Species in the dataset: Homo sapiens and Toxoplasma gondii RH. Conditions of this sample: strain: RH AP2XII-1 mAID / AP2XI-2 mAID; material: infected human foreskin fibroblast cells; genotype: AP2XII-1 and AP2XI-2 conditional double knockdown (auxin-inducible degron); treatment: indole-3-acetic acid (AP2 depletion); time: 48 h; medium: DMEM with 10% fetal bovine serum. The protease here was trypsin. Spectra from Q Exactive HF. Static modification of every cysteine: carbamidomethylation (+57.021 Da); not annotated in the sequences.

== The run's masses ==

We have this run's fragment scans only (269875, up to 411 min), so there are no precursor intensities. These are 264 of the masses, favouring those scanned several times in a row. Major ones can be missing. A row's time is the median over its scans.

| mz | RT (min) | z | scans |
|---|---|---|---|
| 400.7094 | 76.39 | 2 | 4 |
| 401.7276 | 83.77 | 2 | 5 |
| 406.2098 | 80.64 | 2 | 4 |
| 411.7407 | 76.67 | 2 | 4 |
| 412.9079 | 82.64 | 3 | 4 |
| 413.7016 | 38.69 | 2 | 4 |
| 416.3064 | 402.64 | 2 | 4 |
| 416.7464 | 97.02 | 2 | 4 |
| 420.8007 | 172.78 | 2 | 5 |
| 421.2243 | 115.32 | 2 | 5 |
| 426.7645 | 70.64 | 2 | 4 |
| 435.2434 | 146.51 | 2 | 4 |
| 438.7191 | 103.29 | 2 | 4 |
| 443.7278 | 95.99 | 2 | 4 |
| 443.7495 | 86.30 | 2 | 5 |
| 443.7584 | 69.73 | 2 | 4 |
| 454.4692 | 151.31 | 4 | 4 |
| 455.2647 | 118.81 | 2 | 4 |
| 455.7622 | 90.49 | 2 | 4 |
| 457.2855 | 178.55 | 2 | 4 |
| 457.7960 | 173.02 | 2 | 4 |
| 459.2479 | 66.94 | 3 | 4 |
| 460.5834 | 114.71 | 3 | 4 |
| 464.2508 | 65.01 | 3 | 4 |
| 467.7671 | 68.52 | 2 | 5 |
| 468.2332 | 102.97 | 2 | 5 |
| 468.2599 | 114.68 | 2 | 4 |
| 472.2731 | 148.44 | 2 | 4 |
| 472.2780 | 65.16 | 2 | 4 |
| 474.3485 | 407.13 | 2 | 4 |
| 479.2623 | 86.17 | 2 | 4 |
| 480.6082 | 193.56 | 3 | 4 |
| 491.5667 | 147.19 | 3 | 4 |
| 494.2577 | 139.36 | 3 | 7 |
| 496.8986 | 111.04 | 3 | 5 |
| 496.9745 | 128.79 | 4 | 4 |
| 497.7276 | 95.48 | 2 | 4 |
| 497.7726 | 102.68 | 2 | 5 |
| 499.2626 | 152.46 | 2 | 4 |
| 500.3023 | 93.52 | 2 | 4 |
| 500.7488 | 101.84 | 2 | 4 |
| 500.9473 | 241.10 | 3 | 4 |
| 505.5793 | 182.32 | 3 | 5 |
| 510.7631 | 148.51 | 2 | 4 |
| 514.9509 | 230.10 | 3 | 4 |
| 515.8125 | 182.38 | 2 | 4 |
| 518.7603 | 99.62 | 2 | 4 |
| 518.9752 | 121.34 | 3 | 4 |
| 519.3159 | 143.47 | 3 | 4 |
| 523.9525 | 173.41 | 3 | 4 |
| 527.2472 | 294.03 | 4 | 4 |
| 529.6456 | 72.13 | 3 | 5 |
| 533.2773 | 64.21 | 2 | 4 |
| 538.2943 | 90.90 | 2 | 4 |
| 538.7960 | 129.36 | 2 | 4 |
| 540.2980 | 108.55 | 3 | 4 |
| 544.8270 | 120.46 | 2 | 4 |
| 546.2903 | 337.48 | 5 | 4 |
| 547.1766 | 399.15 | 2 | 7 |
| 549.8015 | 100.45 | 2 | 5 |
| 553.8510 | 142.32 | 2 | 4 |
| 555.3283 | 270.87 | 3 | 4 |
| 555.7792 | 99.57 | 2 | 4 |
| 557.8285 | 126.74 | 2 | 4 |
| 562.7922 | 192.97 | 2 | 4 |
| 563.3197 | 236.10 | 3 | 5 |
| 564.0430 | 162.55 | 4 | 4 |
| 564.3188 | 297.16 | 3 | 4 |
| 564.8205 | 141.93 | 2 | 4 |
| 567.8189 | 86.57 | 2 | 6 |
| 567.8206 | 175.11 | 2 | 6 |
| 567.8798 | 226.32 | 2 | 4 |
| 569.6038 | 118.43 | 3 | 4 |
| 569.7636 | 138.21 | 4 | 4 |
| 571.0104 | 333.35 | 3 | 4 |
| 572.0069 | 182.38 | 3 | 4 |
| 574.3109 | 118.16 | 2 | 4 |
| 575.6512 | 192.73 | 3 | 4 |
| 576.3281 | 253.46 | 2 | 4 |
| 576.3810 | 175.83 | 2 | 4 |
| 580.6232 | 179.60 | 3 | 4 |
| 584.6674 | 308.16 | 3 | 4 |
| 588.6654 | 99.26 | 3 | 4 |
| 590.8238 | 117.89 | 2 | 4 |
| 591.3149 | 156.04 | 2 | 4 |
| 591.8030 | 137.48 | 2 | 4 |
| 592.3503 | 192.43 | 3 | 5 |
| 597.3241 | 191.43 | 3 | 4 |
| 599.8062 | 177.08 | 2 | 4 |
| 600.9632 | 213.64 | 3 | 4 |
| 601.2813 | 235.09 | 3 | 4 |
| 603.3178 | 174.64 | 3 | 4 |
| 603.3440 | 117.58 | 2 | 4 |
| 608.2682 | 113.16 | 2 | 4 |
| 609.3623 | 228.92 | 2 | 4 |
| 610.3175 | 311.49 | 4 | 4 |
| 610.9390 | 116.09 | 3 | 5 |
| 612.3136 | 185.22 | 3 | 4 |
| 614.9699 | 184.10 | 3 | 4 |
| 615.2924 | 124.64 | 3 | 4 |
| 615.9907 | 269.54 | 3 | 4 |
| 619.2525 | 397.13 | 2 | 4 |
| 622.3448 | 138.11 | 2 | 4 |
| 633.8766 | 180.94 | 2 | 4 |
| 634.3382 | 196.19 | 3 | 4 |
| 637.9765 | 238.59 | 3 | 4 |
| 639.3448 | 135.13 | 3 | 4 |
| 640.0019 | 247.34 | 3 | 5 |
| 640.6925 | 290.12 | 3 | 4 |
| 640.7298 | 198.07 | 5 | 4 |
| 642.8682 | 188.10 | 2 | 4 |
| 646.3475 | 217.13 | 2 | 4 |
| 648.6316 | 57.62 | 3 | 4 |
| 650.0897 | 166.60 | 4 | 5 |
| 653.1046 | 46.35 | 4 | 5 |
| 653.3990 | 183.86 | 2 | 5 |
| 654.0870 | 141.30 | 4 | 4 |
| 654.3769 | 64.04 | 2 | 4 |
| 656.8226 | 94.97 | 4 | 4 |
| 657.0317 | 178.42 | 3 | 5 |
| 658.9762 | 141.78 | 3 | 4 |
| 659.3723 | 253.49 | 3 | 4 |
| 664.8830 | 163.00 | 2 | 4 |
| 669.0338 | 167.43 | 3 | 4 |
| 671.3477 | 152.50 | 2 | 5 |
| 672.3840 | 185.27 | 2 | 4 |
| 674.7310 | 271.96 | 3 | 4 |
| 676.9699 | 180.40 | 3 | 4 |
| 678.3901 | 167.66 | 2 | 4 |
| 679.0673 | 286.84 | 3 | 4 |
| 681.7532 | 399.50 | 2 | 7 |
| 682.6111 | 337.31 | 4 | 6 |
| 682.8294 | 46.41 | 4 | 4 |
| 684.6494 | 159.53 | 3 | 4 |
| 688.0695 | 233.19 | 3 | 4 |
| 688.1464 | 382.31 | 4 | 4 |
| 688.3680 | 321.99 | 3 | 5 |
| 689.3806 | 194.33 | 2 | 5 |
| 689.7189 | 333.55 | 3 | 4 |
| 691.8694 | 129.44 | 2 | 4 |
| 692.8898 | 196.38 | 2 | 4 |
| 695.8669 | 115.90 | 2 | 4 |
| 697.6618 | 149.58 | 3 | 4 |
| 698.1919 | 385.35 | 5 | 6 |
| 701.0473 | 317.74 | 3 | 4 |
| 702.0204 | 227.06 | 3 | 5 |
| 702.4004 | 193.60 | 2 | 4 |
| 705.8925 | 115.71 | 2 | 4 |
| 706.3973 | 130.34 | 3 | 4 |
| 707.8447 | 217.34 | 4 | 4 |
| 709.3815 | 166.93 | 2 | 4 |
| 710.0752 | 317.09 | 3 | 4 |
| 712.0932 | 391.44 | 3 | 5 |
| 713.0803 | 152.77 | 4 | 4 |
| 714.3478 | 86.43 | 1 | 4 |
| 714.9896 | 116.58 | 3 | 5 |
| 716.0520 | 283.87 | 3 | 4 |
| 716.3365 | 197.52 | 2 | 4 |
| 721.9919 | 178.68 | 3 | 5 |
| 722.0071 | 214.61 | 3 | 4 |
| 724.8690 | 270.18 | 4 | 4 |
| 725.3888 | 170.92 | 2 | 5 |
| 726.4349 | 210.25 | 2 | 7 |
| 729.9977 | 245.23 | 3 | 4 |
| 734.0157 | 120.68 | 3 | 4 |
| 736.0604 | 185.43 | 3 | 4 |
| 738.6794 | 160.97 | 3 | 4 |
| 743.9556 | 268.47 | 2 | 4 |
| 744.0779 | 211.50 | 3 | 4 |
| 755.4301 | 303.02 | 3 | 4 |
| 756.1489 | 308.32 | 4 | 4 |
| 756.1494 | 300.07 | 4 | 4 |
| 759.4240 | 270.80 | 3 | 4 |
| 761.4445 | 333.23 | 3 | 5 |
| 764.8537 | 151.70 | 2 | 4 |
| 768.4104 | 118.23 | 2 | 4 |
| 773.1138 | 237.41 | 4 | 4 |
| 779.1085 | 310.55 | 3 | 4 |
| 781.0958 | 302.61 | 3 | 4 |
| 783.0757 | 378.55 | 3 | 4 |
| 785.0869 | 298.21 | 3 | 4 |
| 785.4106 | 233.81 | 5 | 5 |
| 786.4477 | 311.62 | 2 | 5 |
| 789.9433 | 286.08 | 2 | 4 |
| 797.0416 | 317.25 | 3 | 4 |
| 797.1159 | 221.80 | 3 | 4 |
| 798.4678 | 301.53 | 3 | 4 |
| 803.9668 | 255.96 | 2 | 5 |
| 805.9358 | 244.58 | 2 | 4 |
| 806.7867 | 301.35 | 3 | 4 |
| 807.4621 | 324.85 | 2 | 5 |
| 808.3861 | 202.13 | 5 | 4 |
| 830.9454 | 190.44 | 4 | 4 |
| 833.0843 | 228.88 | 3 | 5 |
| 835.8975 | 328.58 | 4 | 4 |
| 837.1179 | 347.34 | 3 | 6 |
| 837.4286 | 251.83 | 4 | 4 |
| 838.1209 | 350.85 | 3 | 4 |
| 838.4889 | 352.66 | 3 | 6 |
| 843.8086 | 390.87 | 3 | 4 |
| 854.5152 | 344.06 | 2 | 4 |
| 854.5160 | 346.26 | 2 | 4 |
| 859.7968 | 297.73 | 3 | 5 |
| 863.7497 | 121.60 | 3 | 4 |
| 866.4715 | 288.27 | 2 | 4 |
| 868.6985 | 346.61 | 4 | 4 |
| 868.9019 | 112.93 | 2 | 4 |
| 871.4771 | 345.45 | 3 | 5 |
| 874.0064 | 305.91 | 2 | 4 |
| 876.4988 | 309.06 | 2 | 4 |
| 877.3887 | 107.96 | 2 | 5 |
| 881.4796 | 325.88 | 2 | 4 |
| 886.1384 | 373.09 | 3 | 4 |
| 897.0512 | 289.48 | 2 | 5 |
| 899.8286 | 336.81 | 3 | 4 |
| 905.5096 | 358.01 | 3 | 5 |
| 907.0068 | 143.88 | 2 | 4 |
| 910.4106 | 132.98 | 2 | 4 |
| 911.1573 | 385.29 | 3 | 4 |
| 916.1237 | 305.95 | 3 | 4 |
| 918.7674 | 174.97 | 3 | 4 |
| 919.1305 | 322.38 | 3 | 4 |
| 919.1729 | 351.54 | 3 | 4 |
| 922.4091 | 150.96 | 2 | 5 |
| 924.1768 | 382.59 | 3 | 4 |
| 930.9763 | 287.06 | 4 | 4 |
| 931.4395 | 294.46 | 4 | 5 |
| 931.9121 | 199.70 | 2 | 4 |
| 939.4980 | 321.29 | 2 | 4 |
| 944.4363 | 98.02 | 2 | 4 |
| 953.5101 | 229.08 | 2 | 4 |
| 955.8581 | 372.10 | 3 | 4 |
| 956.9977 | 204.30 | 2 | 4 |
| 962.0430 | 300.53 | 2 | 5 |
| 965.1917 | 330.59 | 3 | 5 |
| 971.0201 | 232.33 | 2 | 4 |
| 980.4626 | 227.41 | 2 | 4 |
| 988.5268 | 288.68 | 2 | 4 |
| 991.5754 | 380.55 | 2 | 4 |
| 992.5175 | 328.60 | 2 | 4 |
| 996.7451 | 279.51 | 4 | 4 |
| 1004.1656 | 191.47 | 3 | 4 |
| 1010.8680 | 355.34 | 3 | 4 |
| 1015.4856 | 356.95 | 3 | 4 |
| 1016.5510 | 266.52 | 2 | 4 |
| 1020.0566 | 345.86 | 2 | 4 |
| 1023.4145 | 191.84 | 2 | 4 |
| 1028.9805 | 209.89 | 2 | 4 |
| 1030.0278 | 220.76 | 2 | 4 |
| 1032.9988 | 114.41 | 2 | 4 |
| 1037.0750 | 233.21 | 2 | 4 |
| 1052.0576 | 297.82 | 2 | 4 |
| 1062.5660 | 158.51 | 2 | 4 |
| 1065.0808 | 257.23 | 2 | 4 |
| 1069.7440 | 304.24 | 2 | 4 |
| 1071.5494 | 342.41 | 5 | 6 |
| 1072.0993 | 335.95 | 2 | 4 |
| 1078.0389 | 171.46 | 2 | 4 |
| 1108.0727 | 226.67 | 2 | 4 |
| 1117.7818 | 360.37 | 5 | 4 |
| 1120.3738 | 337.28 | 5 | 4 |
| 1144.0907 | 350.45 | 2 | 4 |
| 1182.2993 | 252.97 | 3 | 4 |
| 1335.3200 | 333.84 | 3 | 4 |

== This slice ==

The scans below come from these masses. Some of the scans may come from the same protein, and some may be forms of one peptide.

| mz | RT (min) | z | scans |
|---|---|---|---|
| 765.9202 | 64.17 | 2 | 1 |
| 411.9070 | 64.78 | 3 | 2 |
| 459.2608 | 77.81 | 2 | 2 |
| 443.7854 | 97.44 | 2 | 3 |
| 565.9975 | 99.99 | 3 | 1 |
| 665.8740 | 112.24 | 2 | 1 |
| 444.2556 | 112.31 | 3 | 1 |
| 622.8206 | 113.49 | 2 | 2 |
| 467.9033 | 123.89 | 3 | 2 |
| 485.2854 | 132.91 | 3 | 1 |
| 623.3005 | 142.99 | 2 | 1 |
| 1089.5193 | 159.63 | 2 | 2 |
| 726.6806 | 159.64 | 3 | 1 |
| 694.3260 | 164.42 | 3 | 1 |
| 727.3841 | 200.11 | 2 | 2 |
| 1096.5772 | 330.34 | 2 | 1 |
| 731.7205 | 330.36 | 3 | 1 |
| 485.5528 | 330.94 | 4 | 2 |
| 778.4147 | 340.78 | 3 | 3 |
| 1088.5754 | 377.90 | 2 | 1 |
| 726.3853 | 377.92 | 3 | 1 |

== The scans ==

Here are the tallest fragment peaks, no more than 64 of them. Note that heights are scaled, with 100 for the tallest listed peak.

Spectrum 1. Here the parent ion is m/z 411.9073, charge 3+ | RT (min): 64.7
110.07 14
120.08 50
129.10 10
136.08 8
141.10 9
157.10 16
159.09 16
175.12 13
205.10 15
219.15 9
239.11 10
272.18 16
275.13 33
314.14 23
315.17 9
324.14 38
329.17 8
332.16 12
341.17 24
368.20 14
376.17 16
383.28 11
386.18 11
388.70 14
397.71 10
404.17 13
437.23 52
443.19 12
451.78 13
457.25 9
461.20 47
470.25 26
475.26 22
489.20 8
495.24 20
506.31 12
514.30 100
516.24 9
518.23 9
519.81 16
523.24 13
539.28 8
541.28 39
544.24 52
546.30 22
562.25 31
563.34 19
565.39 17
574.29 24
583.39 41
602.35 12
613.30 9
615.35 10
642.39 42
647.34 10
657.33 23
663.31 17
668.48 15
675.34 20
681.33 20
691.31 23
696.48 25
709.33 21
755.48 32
Best hit: TMVFLKPQAAK
Assignment confidence: 0.90
Next best: n/a
Protein: Myosin-D (Q9XYF6, Toxoplasma gondii)
Assignments: imm. F = 120.08, y1-H2O = 129.10, a2 = 205.10, y8²⁺ = 451.78, y5 = 514.30, y6 = 642.39, y7 = 755.48

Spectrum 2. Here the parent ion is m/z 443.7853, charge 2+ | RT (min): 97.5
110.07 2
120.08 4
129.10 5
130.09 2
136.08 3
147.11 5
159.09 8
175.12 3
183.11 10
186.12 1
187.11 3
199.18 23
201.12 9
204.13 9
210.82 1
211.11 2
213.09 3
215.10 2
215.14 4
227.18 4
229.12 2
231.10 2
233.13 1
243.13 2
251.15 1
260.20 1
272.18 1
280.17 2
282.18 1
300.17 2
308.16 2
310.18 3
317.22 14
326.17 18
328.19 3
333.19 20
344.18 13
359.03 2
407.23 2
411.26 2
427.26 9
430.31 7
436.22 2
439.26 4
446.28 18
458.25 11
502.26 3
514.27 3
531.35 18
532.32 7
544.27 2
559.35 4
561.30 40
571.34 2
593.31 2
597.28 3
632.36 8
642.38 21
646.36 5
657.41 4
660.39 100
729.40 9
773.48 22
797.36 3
Best hit: LIETLLGK
Assignment confidence: 0.99
Next best: n/a
Protein: Myosin-D (Q9XYF6, Toxoplasma gondii)
Assignments: y1-H2O = 129.10, y1-NH3 = 130.09, y1 = 147.11, y2-H2O = 186.12, y2-NH3 = 187.11, a2 = 199.18, y2 = 204.13, internal ET-H2O = 213.09, internal TL = 215.14, b2 = 227.18, internal ET = 231.10, internal IE = 243.13, y3 = 317.22, internal IET-H2O = 326.17, internal IET = 344.18, y4 = 430.31, b4-H2O = 439.26, y5 = 531.35, y6-H2O = 642.38, y6 = 660.39, y7 = 773.48

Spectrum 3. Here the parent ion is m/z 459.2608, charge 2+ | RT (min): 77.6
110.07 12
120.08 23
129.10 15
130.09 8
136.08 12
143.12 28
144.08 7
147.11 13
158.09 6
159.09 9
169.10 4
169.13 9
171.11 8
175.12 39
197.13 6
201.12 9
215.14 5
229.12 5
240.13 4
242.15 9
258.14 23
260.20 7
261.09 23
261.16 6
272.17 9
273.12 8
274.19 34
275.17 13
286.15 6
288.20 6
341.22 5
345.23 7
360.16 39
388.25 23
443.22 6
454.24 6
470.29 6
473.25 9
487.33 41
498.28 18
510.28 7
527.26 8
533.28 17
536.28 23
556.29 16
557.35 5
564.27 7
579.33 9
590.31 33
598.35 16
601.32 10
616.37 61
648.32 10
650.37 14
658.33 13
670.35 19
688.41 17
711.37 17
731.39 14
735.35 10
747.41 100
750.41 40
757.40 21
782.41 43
Best hit: GLMEVIQK
Assignment confidence: 0.99
Next best: n/a
Protein: Myosin-D (Q9XYF6, Toxoplasma gondii)
Assignments: y1-H2O = 129.10, y1-NH3 = 130.09, a2 = 143.12, y1 = 147.11, b2 = 171.11, y2-NH3 = 258.14, y2 = 275.17, internal VIQ = 341.22, internal MEV = 360.16, y3 = 388.25, internal LMEV = 473.25, y4 = 487.33, y5-H2O = 598.35, y5 = 616.37, y6 = 747.41

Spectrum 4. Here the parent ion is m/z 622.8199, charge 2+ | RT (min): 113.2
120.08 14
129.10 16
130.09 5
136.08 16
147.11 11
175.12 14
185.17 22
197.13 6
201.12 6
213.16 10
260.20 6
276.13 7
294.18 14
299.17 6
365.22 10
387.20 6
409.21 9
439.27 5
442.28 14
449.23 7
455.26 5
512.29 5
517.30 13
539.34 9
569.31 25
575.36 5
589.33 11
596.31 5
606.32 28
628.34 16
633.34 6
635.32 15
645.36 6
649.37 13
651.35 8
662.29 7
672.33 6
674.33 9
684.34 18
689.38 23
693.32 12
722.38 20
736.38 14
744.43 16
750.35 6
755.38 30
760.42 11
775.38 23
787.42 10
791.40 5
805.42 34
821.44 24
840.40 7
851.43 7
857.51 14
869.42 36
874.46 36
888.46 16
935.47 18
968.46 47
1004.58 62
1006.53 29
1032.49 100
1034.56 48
Best hit: VIYNADGFAFK
Assignment confidence: 0.99
Next best: n/a
Protein: Myosin-D (Q9XYF6, Toxoplasma gondii)
Assignments: imm. F = 120.08, y1-H2O = 129.10, y1-NH3 = 130.09, imm. Y = 136.08, y1 = 147.11, a2 = 185.17, b2 = 213.16, y2 = 294.18, y3 = 365.22, y4 = 512.29, y5 = 569.31, y6 = 684.34, y7 = 755.38, y8 = 869.42, y9 = 1032.49
Further peaks fit a co-eluting peptide: FQAFDWGSSAK (2+), giving b2 = 276.13, y5 = 449.23, y6 = 635.32, y7 = 750.35, y9 = 968.46

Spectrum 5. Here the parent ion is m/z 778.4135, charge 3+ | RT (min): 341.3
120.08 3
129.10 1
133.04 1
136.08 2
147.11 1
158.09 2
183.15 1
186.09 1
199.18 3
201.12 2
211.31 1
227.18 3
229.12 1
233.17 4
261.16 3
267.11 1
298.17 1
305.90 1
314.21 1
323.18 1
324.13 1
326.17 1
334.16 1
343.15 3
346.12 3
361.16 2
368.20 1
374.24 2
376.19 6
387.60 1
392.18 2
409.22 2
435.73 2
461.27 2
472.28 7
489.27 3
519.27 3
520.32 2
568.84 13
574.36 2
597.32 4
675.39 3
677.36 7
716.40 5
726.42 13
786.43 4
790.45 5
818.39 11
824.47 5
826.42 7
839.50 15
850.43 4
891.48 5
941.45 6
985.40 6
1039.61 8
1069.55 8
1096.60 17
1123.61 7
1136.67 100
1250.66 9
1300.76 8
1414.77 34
Best hit: NACSLLFLDYPSILHELTVK
Assignment confidence: 0.90
Next best: n/a
Protein: Myosin-D (Q9XYF6, Toxoplasma gondii)
Assignments: imm. F = 120.08, y1-H2O = 129.10, imm. C(cam) = 133.04, imm. Y = 136.08, y1 = 147.11, a2 = 158.09, b2 = 186.09, internal LL-CO = 199.18, internal SL = 201.12, internal LL = 227.18, internal LD = 229.12, internal LF-CO = 233.17, internal LF = 261.16, internal HE = 267.11, internal PSI = 298.17, internal SLL = 314.21, internal CSL-H2O = 343.15, b3 = 346.12, internal CSL = 361.16, internal LLF = 374.24, internal FLD = 376.19, internal LDY = 392.18, internal SLLF = 461.27, y10²⁺ = 568.84, internal PSILHE = 677.36, y6 = 726.42, y7 = 839.50, y9 = 1039.61, y10 = 1136.67, y12 = 1414.77

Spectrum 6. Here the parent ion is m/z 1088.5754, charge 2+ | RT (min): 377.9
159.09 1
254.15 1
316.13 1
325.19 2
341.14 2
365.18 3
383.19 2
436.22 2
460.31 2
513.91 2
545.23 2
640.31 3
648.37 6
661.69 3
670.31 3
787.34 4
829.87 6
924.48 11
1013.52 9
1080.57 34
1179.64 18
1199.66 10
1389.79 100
Best hit: EALSAWEPLVGVFEGMTVLK
Assignment confidence: 0.90
Next best: n/a
Protein: Myosin-D (Q9XYF6, Toxoplasma gondii)
Assignments: imm. W = 159.09, internal WE = 316.13, b4-H2O = 383.19, y4 = 460.31, b6-H2O = 640.31, y6 = 648.37, y8 = 924.48, y10 = 1080.57, y11 = 1179.64, y13 = 1389.79

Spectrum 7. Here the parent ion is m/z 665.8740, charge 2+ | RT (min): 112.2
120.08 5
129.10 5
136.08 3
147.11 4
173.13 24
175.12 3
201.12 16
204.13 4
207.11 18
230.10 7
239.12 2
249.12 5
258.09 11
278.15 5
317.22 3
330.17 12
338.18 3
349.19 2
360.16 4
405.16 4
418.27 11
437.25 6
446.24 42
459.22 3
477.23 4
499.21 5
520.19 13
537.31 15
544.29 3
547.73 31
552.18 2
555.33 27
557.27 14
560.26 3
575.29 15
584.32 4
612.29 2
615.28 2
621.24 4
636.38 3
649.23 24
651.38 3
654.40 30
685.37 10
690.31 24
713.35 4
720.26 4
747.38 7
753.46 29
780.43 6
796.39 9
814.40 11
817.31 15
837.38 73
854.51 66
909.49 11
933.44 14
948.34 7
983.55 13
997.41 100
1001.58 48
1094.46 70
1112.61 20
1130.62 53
Best hit: SLEFTVVHTIGK
Assignment confidence: 0.99
Next best: n/a
Protein: Myosin-D (Q9XYF6, Toxoplasma gondii)
Assignments: imm. F = 120.08, y1-H2O = 129.10, y1 = 147.11, a2 = 173.13, b2 = 201.12, y2 = 204.13, y3 = 317.22, b3 = 330.17, internal VHT = 338.18, y4 = 418.27, internal TVVH = 437.25, b4-H2O = 459.22, b4 = 477.23, y5-H2O = 537.31, y5 = 555.33, y6-H2O = 636.38, y6 = 654.40, y7 = 753.46, y8 = 854.51, y9 = 1001.58, y10-H2O = 1112.61, y10 = 1130.62
Further peaks fit a co-eluting peptide: SFPCFDEPAMK (2+), giving y2 = 278.15, y3 = 349.19, y4 = 446.24, y5 = 575.29, y6 = 690.31, y7 = 837.38, y8 = 997.41, y9 = 1094.46

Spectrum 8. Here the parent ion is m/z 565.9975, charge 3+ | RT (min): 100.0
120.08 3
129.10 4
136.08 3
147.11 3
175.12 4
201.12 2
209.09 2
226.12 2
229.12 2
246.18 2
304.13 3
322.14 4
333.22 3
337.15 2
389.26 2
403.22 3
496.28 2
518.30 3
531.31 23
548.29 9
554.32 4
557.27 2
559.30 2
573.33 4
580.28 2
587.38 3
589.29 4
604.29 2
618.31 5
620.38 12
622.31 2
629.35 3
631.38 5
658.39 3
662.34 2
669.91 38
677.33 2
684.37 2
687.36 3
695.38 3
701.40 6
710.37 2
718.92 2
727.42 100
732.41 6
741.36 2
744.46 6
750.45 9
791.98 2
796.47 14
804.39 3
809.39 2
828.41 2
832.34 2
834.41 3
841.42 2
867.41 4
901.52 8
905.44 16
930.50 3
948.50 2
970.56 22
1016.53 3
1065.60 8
Best hit: NKDVLRPEIIEITR
Assignment confidence: 0.99
Next best: n/a
Protein: Myosin-D (Q9XYF6, Toxoplasma gondii)
Assignments: y1 = 175.12, b2-NH3 = 226.12, y3 = 389.26, y4 = 518.30, y10²⁺ = 620.38, y5 = 631.38, y11²⁺ = 669.91, y12-NH3²⁺ = 718.92, y12²⁺ = 727.42, y6 = 744.46, y8 = 970.56, b9 = 1065.60

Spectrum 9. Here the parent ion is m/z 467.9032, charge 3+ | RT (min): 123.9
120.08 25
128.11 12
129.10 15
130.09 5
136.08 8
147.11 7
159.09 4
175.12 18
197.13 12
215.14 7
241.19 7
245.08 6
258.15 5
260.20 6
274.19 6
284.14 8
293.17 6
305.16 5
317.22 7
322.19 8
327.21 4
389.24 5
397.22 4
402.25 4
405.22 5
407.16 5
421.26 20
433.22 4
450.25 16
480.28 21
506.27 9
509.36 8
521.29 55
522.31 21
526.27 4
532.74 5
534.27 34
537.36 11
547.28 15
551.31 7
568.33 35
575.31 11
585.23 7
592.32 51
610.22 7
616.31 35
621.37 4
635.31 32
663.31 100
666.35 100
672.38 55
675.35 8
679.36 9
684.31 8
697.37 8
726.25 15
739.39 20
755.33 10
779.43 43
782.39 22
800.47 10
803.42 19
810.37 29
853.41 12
Best hit: RTFEEFAAQFR
Assignment confidence: 0.99
Next best: n/a
Protein: Myosin-D (Q9XYF6, Toxoplasma gondii)
Assignments: imm. F = 120.08, y1 = 175.12, y2-NH3 = 305.16, y2 = 322.19, b3 = 405.22, y3-NH3 = 433.22, y3 = 450.25, a4 = 506.27, y4 = 521.29, b4 = 534.27, y5 = 592.32, a5 = 635.31, b5 = 663.31, y6 = 739.39, a6 = 782.39, b6 = 810.37

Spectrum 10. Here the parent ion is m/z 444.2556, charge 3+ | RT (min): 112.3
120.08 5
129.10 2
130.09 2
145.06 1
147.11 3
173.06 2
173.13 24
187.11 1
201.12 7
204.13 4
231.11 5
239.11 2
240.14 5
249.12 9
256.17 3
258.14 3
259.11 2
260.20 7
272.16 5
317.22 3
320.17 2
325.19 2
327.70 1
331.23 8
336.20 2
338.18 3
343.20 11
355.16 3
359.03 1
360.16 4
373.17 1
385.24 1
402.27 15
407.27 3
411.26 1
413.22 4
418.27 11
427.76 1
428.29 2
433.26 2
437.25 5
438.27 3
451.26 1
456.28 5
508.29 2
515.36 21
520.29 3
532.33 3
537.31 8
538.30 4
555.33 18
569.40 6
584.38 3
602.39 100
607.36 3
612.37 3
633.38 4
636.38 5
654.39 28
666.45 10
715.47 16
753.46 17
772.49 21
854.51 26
The same neutral mass as scan 7, in a different charge state and at about the same time. The peaks in common include scan 7's y1, y2, y3, y4, y5, y6, y7 and y8.
Best hit: SLEFTVVHTIGK
Assignment confidence: 0.90
Next best: n/a
Protein: Myosin-D (Q9XYF6, Toxoplasma gondii)
Assignments: imm. F = 120.08, y1-H2O = 129.10, y1-NH3 = 130.09, y1 = 147.11, a2 = 173.13, y2-NH3 = 187.11, b2 = 201.12, y2 = 204.13, internal TIG = 272.16, y3 = 317.22, internal VHT-H2O = 320.17, y6²⁺ = 327.70, internal VVH = 336.20, internal VHT = 338.18, y4 = 418.27, y8²⁺ = 427.76, internal TVVH = 437.25, y5-H2O = 537.31, y5-NH3 = 538.30, y5 = 555.33, y6-H2O = 636.38, y6 = 654.39, y7 = 753.46, y8 = 854.51

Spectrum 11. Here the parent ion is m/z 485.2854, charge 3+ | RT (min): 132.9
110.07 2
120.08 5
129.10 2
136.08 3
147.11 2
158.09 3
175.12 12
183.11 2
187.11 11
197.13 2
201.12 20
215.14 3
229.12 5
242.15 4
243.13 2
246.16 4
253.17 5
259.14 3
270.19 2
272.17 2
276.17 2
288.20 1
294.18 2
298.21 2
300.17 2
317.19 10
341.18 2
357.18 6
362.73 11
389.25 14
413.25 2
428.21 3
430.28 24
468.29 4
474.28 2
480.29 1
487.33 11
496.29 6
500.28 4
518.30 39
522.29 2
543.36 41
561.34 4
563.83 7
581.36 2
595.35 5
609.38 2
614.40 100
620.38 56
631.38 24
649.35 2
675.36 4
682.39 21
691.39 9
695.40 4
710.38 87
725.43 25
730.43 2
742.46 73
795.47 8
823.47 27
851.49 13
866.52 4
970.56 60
Compared with scan 8, this peptide measures about 242.14 Da lighter. Shared peaks include scan 8's y1, y3, y4, y5, y8 and y10²⁺. Moved by the same mass: that scan's b9 to 823.47 (b7 here).
Best hit: DVLRPEIIEITR
Assignment confidence: 0.99
Next best: n/a
Protein: Myosin-D (Q9XYF6, Toxoplasma gondii)
Assignments: y1-NH3 = 158.09, y1 = 175.12, a2 = 187.11, internal IT-H2O = 197.13, internal IT = 215.14, internal EI = 243.13, y2-NH3 = 259.14, internal LR = 270.19, y2 = 276.17, y3 = 389.25, internal LRPE = 496.29, y4-H2O = 500.28, y4 = 518.30, y9²⁺ = 563.83, y10²⁺ = 620.38, y5 = 631.38, a6 = 682.39, internal PEIIEI = 695.40, b6 = 710.38, a7 = 795.47, b7 = 823.47, y8 = 970.56

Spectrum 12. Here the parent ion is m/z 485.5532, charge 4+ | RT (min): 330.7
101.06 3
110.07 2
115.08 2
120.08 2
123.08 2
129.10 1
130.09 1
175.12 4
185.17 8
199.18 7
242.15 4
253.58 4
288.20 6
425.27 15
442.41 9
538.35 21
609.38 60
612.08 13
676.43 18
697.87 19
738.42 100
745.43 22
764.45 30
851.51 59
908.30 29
Best hit: VLIQLHALSILEALHLR
Assignment confidence: 0.90
Next best: n/a
Protein: Myosin-D (Q9XYF6, Toxoplasma gondii)
Assignments: imm. H = 110.07, y1 = 175.12, a2 = 185.17, internal IQ = 242.15, y2 = 288.20, y3 = 425.27, y4 = 538.35, y5 = 609.38, y6 = 738.42, y7 = 851.51

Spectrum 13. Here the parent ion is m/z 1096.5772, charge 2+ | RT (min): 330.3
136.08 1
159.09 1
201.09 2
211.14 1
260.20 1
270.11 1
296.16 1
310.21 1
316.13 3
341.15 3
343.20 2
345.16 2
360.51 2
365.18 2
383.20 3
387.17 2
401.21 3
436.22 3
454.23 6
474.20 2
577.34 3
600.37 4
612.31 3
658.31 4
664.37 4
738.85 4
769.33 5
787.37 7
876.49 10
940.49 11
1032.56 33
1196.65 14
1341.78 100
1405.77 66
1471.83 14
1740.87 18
Against scan 6, the neutral mass is about 16.00 Da heavier. Moved by the same mass: scan 6's y6 to 664.37, y8 to 940.49, y13 to 1405.77.
Best hit: EALSAWEPLVGVFEGM(+15.99)TVLK
Assignment confidence: 0.90
Next best: n/a
Protein: Myosin-D (Q9XYF6, Toxoplasma gondii)
Assignments: imm. W = 159.09, b2 = 201.09, y2 = 260.20, b3-H2O = 296.16, internal PLV = 310.21, internal ALSA = 343.20, internal SAW = 345.16, b4-H2O = 383.20, internal AWE = 387.17, b4 = 401.21, b5-H2O = 454.23, internal SAWE = 474.20, y6 = 664.37, b7 = 787.37, y8-CH4SO = 876.49, y8 = 940.49, y13-CH4SO = 1341.78, y13 = 1405.77

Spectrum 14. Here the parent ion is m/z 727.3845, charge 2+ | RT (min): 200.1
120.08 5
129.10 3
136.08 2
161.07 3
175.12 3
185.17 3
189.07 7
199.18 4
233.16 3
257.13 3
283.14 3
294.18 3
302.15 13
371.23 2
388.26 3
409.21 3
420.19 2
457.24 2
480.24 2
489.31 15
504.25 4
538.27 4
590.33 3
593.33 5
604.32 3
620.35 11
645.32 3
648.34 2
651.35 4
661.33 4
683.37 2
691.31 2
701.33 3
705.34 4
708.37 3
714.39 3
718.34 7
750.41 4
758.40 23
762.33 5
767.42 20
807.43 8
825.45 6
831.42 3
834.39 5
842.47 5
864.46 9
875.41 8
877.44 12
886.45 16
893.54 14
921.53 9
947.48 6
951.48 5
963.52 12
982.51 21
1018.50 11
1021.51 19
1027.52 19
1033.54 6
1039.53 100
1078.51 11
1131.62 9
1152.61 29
Best hit: GMLIGSQFMTQLK
Assignment confidence: 0.99
Next best: n/a
Protein: Myosin-D (Q9XYF6, Toxoplasma gondii)
Assignments: imm. F = 120.08, y1-H2O = 129.10, a2 = 161.07, b2 = 189.07, b3 = 302.15, y3-NH3 = 371.23, y3 = 388.26, internal GSQF = 420.19, y4 = 489.31, y5 = 620.35, y6 = 767.42, y8 = 982.51, y9-H2O = 1021.51, y9 = 1039.53, y10 = 1152.61
Further peaks fit a co-eluting peptide: LFQEMDVNKDGVVDLADFK (3+), giving y2 = 294.18, y4 = 480.24, y5 = 593.33, y7 = 807.43, y9 = 963.52

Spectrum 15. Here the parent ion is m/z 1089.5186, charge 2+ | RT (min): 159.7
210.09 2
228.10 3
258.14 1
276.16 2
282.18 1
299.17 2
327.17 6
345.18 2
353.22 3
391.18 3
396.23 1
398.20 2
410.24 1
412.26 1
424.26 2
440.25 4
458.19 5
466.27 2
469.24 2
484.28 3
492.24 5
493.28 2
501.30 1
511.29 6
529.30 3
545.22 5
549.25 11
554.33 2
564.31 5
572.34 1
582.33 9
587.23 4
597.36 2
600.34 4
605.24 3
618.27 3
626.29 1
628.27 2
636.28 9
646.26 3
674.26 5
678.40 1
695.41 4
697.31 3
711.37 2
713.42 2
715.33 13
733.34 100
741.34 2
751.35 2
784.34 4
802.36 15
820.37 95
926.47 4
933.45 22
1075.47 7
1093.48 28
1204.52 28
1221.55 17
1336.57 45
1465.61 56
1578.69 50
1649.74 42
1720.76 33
Best hit: GTSVLAALEDQCISPSGTDEK
Assignment confidence: 0.99
Next best: n/a
Protein: Myosin-D (Q9XYF6, Toxoplasma gondii)
Assignments: b3-H2O = 228.10, y2-H2O = 258.14, y2 = 276.16, b4-H2O = 327.17, b4 = 345.18, y3 = 391.18, b5-H2O = 440.25, internal PSGTD = 458.19, y4 = 492.24, a6 = 501.30, b6-H2O = 511.29, b6 = 529.30, y5 = 549.25, b7-H2O = 582.33, internal PSGTDE = 587.23, b7 = 600.34, y6-H2O = 618.27, y6 = 636.28, b8-H2O = 695.41, b8 = 713.42, y7-H2O = 715.33, y7 = 733.34, y8-H2O = 802.36, y8 = 820.37, y9 = 933.45, y10-H2O = 1075.47, y10 = 1093.48, y11-NH3 = 1204.52, y11 = 1221.55, y12 = 1336.57, y13 = 1465.61, y14 = 1578.69, y15 = 1649.74, y16 = 1720.76

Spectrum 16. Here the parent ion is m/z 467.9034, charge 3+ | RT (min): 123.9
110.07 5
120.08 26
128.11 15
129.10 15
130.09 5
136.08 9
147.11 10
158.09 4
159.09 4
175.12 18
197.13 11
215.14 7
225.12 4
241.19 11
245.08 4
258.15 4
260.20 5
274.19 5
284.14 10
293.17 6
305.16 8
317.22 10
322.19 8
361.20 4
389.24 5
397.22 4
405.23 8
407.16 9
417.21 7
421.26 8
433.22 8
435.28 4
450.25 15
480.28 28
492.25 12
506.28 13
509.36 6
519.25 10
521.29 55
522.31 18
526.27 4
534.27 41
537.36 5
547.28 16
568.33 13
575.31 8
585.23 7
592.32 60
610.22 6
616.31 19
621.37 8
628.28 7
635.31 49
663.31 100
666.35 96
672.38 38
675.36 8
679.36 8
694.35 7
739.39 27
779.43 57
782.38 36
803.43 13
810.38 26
Same precursor as scan 9 and at about the same time. Shared peaks include scan 9's b5, b6, y1, y2, y3, y4, y5 and y6.
Best hit: RTFEEFAAQFR
Assignment confidence: 0.99
Next best: n/a
Protein: Myosin-D (Q9XYF6, Toxoplasma gondii)
Assignments: imm. F = 120.08, y1-NH3 = 158.09, y1 = 175.12, y2-NH3 = 305.16, y2 = 322.19, b3 = 405.23, y3-NH3 = 433.22, y3 = 450.25, a4 = 506.28, y4 = 521.29, b4 = 534.27, y5 = 592.32, a5 = 635.31, b5 = 663.31, y6 = 739.39, b6 = 810.38

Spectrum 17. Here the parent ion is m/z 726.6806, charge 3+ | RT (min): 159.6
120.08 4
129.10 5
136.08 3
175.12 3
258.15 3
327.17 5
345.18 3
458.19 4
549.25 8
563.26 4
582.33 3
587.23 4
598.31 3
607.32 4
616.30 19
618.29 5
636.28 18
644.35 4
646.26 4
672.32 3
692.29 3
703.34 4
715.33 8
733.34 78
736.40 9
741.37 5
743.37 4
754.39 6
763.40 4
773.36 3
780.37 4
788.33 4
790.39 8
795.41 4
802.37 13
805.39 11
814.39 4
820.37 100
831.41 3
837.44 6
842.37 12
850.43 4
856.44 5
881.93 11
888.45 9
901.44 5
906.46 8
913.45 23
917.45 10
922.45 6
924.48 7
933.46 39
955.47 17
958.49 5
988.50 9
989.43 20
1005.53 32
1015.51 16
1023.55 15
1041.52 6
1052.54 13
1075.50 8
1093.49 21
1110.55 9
The same neutral mass as scan 15, in a different charge state and at about the same time. Recurring here: scan 15's b4, y5, y6, y7, y8, y9 and y10.
Best hit: GTSVLAALEDQCISPSGTDEK
Assignment confidence: 0.90
Next best: n/a
Protein: Myosin-D (Q9XYF6, Toxoplasma gondii)
Assignments: y1-H2O = 129.10, y2-H2O = 258.15, b4-H2O = 327.17, b4 = 345.18, internal PSGTD = 458.19, y5 = 549.25, b7-H2O = 582.33, y6 = 636.28, y7-H2O = 715.33, y7 = 733.34, y8-H2O = 802.37, y8 = 820.37, y9 = 933.46, y10 = 1093.49

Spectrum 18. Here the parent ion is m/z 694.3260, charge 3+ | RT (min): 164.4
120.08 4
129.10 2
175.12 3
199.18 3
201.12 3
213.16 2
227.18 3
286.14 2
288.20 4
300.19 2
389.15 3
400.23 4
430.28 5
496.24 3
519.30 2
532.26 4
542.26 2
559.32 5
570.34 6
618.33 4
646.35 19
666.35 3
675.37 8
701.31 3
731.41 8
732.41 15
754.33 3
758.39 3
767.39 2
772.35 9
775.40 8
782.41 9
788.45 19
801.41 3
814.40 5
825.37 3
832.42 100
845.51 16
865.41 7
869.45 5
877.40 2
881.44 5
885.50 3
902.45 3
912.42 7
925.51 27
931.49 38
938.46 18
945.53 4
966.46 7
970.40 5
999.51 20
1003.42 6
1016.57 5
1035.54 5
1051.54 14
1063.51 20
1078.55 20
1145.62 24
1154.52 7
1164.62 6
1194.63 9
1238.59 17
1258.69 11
Best hit: TEAGVENAACFVGESEAALR
Assignment confidence: 0.99
Next best: n/a
Protein: Myosin-D (Q9XYF6, Toxoplasma gondii)
Assignments: imm. F = 120.08, y1 = 175.12, internal GVE = 286.14, y2 = 288.20, y4 = 430.28, y5 = 559.32, y6 = 646.35, b7 = 701.31, b8-H2O = 754.33, b8 = 772.35, y7 = 775.40, y8-H2O = 814.40, b9-H2O = 825.37, y8 = 832.42, y9 = 931.49, b10 = 1003.42, y10 = 1078.55, y11 = 1238.59

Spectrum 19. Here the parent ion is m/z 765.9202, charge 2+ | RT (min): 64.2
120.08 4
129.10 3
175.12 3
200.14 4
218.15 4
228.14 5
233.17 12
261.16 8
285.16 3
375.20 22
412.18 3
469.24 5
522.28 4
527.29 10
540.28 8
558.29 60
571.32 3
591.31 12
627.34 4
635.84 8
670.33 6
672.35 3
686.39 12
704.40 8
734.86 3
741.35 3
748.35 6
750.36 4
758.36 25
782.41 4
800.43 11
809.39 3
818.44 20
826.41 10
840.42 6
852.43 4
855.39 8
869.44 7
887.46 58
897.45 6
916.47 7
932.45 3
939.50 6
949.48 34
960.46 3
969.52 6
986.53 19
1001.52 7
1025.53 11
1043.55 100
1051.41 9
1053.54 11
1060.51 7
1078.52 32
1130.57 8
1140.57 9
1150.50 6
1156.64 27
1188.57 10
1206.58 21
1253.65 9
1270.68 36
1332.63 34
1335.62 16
Best hit: FINLGVSNKPGADAK
Assignment confidence: 0.99
Next best: n/a
Protein: Myosin-D (Q9XYF6, Toxoplasma gondii)
Assignments: imm. F = 120.08, y1-H2O = 129.10, y2-H2O = 200.14, y2 = 218.15, internal IN = 228.14, a2 = 233.17, b2 = 261.16, internal NLG = 285.16, b3 = 375.20, y11²⁺ = 522.28, b10-NH3²⁺ = 527.29, y6-H2O = 540.28, y6 = 558.29, y13²⁺ = 635.84, y7 = 686.39, y8-H2O = 782.41, y8 = 800.43, y9-H2O = 869.44, y9 = 887.46, y10 = 986.53, y11-H2O = 1025.53, y11 = 1043.55, y12 = 1156.64, y13-NH3 = 1253.65, y13 = 1270.68

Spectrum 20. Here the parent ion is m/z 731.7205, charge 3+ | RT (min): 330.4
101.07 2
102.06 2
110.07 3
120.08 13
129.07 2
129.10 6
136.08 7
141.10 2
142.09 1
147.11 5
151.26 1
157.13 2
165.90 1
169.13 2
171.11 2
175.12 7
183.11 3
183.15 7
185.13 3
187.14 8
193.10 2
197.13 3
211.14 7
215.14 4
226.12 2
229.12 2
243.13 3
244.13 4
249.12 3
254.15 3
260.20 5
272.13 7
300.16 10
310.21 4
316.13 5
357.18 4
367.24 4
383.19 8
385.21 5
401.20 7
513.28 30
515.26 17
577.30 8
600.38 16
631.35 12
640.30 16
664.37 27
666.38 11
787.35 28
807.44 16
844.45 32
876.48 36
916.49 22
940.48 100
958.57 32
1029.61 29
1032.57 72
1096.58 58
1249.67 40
Best hit: EALSAWEPLVGVFEGM(+15.99)TVLK isolated at M+1
Assignment confidence: 0.90
Next best: n/a
Protein: Myosin-D (Q9XYF6, Toxoplasma gondii)
Assignments: a1 = 102.06, imm. F = 120.08, y1-H2O = 129.10, y1 = 147.11, y2 = 260.20, internal PLV = 310.21, internal PLVG = 367.24, b4-H2O = 383.19, b4 = 401.20, y6-CH4SO = 600.38, y6 = 664.37, y8 = 940.48, y10-CH4SO = 1032.57, b10 = 1096.58

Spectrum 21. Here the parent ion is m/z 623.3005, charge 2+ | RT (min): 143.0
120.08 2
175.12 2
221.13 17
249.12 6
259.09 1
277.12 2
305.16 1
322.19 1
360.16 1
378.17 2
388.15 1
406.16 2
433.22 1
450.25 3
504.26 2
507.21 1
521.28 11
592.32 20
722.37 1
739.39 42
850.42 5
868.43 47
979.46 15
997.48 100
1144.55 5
Compared with scan 9, this peptide measures about 156.10 Da lighter. The peaks in common include that scan's y1, y2, y3, y4, y5 and y6. Moved by the same mass: that scan's b3 to 249.12 (b2 here), b4 to 378.17 (b3 here), b5 to 507.21 (b4 here).
Best hit: TFEEFAAQFR
Assignment confidence: 0.99
Next best: n/a
Protein: Myosin-D (Q9XYF6, Toxoplasma gondii)
Assignments: imm. F = 120.08, y1 = 175.12, a2 = 221.13, b2 = 249.12, internal EE = 259.09, internal FE = 277.12, y2-NH3 = 305.16, y2 = 322.19, b3-H2O = 360.16, b3 = 378.17, internal FEE-H2O = 388.15, internal FEE = 406.16, y3-NH3 = 433.22, y3 = 450.25, y4-NH3 = 504.26, b4 = 507.21, y4 = 521.28, y5 = 592.32, y6 = 739.39, y7-H2O = 850.42, y7 = 868.43, y8-H2O = 979.46, y8 = 997.48, y9 = 1144.55

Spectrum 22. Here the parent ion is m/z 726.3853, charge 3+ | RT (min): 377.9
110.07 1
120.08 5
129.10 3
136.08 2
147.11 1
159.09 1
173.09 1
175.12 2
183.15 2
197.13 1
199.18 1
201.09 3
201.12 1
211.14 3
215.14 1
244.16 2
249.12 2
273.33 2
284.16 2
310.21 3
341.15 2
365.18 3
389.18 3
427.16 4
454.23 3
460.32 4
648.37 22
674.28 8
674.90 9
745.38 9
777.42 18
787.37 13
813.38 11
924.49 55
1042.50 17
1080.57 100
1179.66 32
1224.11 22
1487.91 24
Best hit: EALSAWEPLVGVFEGMTVLK isolated at M+1
Assignment confidence: 0.90
Next best: n/a
Protein: Myosin-D (Q9XYF6, Toxoplasma gondii)
Assignments: imm. F = 120.08, y1-H2O = 129.10, y1 = 147.11, imm. W = 159.09, a2 = 173.09, internal PL-CO = 183.15, b2 = 201.09, internal LS = 201.12, internal PL = 211.14, internal PLV = 310.21, b5-H2O = 454.23, y4 = 460.32, y6 = 648.37, y7 = 777.42, b7 = 787.37, y8 = 924.49, y10 = 1080.57, y11 = 1179.66

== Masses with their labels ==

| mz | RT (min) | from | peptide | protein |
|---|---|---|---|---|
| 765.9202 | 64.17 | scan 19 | FINLGVSNKPGADAK | Myosin-D (Q9XYF6) |
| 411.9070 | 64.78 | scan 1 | TMVFLKPQAAK | Myosin-D (Q9XYF6) |
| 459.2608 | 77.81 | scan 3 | GLMEVIQK | Myosin-D (Q9XYF6) |
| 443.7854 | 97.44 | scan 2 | LIETLLGK | Myosin-D (Q9XYF6) |
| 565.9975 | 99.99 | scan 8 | NKDVLRPEIIEITR | Myosin-D (Q9XYF6) |
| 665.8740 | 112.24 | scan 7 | SLEFTVVHTIGK | Myosin-D (Q9XYF6) |
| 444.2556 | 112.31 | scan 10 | SLEFTVVHTIGK | Myosin-D (Q9XYF6) |
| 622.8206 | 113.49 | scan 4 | VIYNADGFAFK | Myosin-D (Q9XYF6) |
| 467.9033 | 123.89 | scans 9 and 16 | RTFEEFAAQFR | Myosin-D (Q9XYF6) |
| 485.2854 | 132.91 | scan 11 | DVLRPEIIEITR | Myosin-D (Q9XYF6) |
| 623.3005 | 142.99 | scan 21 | TFEEFAAQFR | Myosin-D (Q9XYF6) |
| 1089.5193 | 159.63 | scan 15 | GTSVLAALEDQCISPSGTDEK | Myosin-D (Q9XYF6) |
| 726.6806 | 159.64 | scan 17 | GTSVLAALEDQCISPSGTDEK | Myosin-D (Q9XYF6) |
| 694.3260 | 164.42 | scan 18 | TEAGVENAACFVGESEAALR | Myosin-D (Q9XYF6) |
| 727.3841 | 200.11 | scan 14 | GMLIGSQFMTQLK | Myosin-D (Q9XYF6) |
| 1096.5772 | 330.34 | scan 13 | EALSAWEPLVGVFEGM(+15.99)TVLK | Myosin-D (Q9XYF6) |
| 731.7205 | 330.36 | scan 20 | EALSAWEPLVGVFEGM(+15.99)TVLK isolated at M+1 | Myosin-D (Q9XYF6) |
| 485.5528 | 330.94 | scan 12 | VLIQLHALSILEALHLR | Myosin-D (Q9XYF6) |
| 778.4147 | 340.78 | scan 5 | NACSLLFLDYPSILHELTVK | Myosin-D (Q9XYF6) |
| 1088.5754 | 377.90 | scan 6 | EALSAWEPLVGVFEGMTVLK | Myosin-D (Q9XYF6) |
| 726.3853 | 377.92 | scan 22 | EALSAWEPLVGVFEGMTVLK isolated at M+1 | Myosin-D (Q9XYF6) |

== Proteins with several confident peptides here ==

- Scans 1, 2, 3, 4, 5, 6, 7, 8, 9, 10, 11, 12, 13, 14, 15, 16, 17, 18, 19, 20, 21 and 22: 16 peptides of Myosin-D (Q9XYF6, Toxoplasma gondii). These scans cover residues 369-408, 526-554, 577-613, 637-657, 682-698, 706-731, 753-763 and 771-790 of its 822 residues.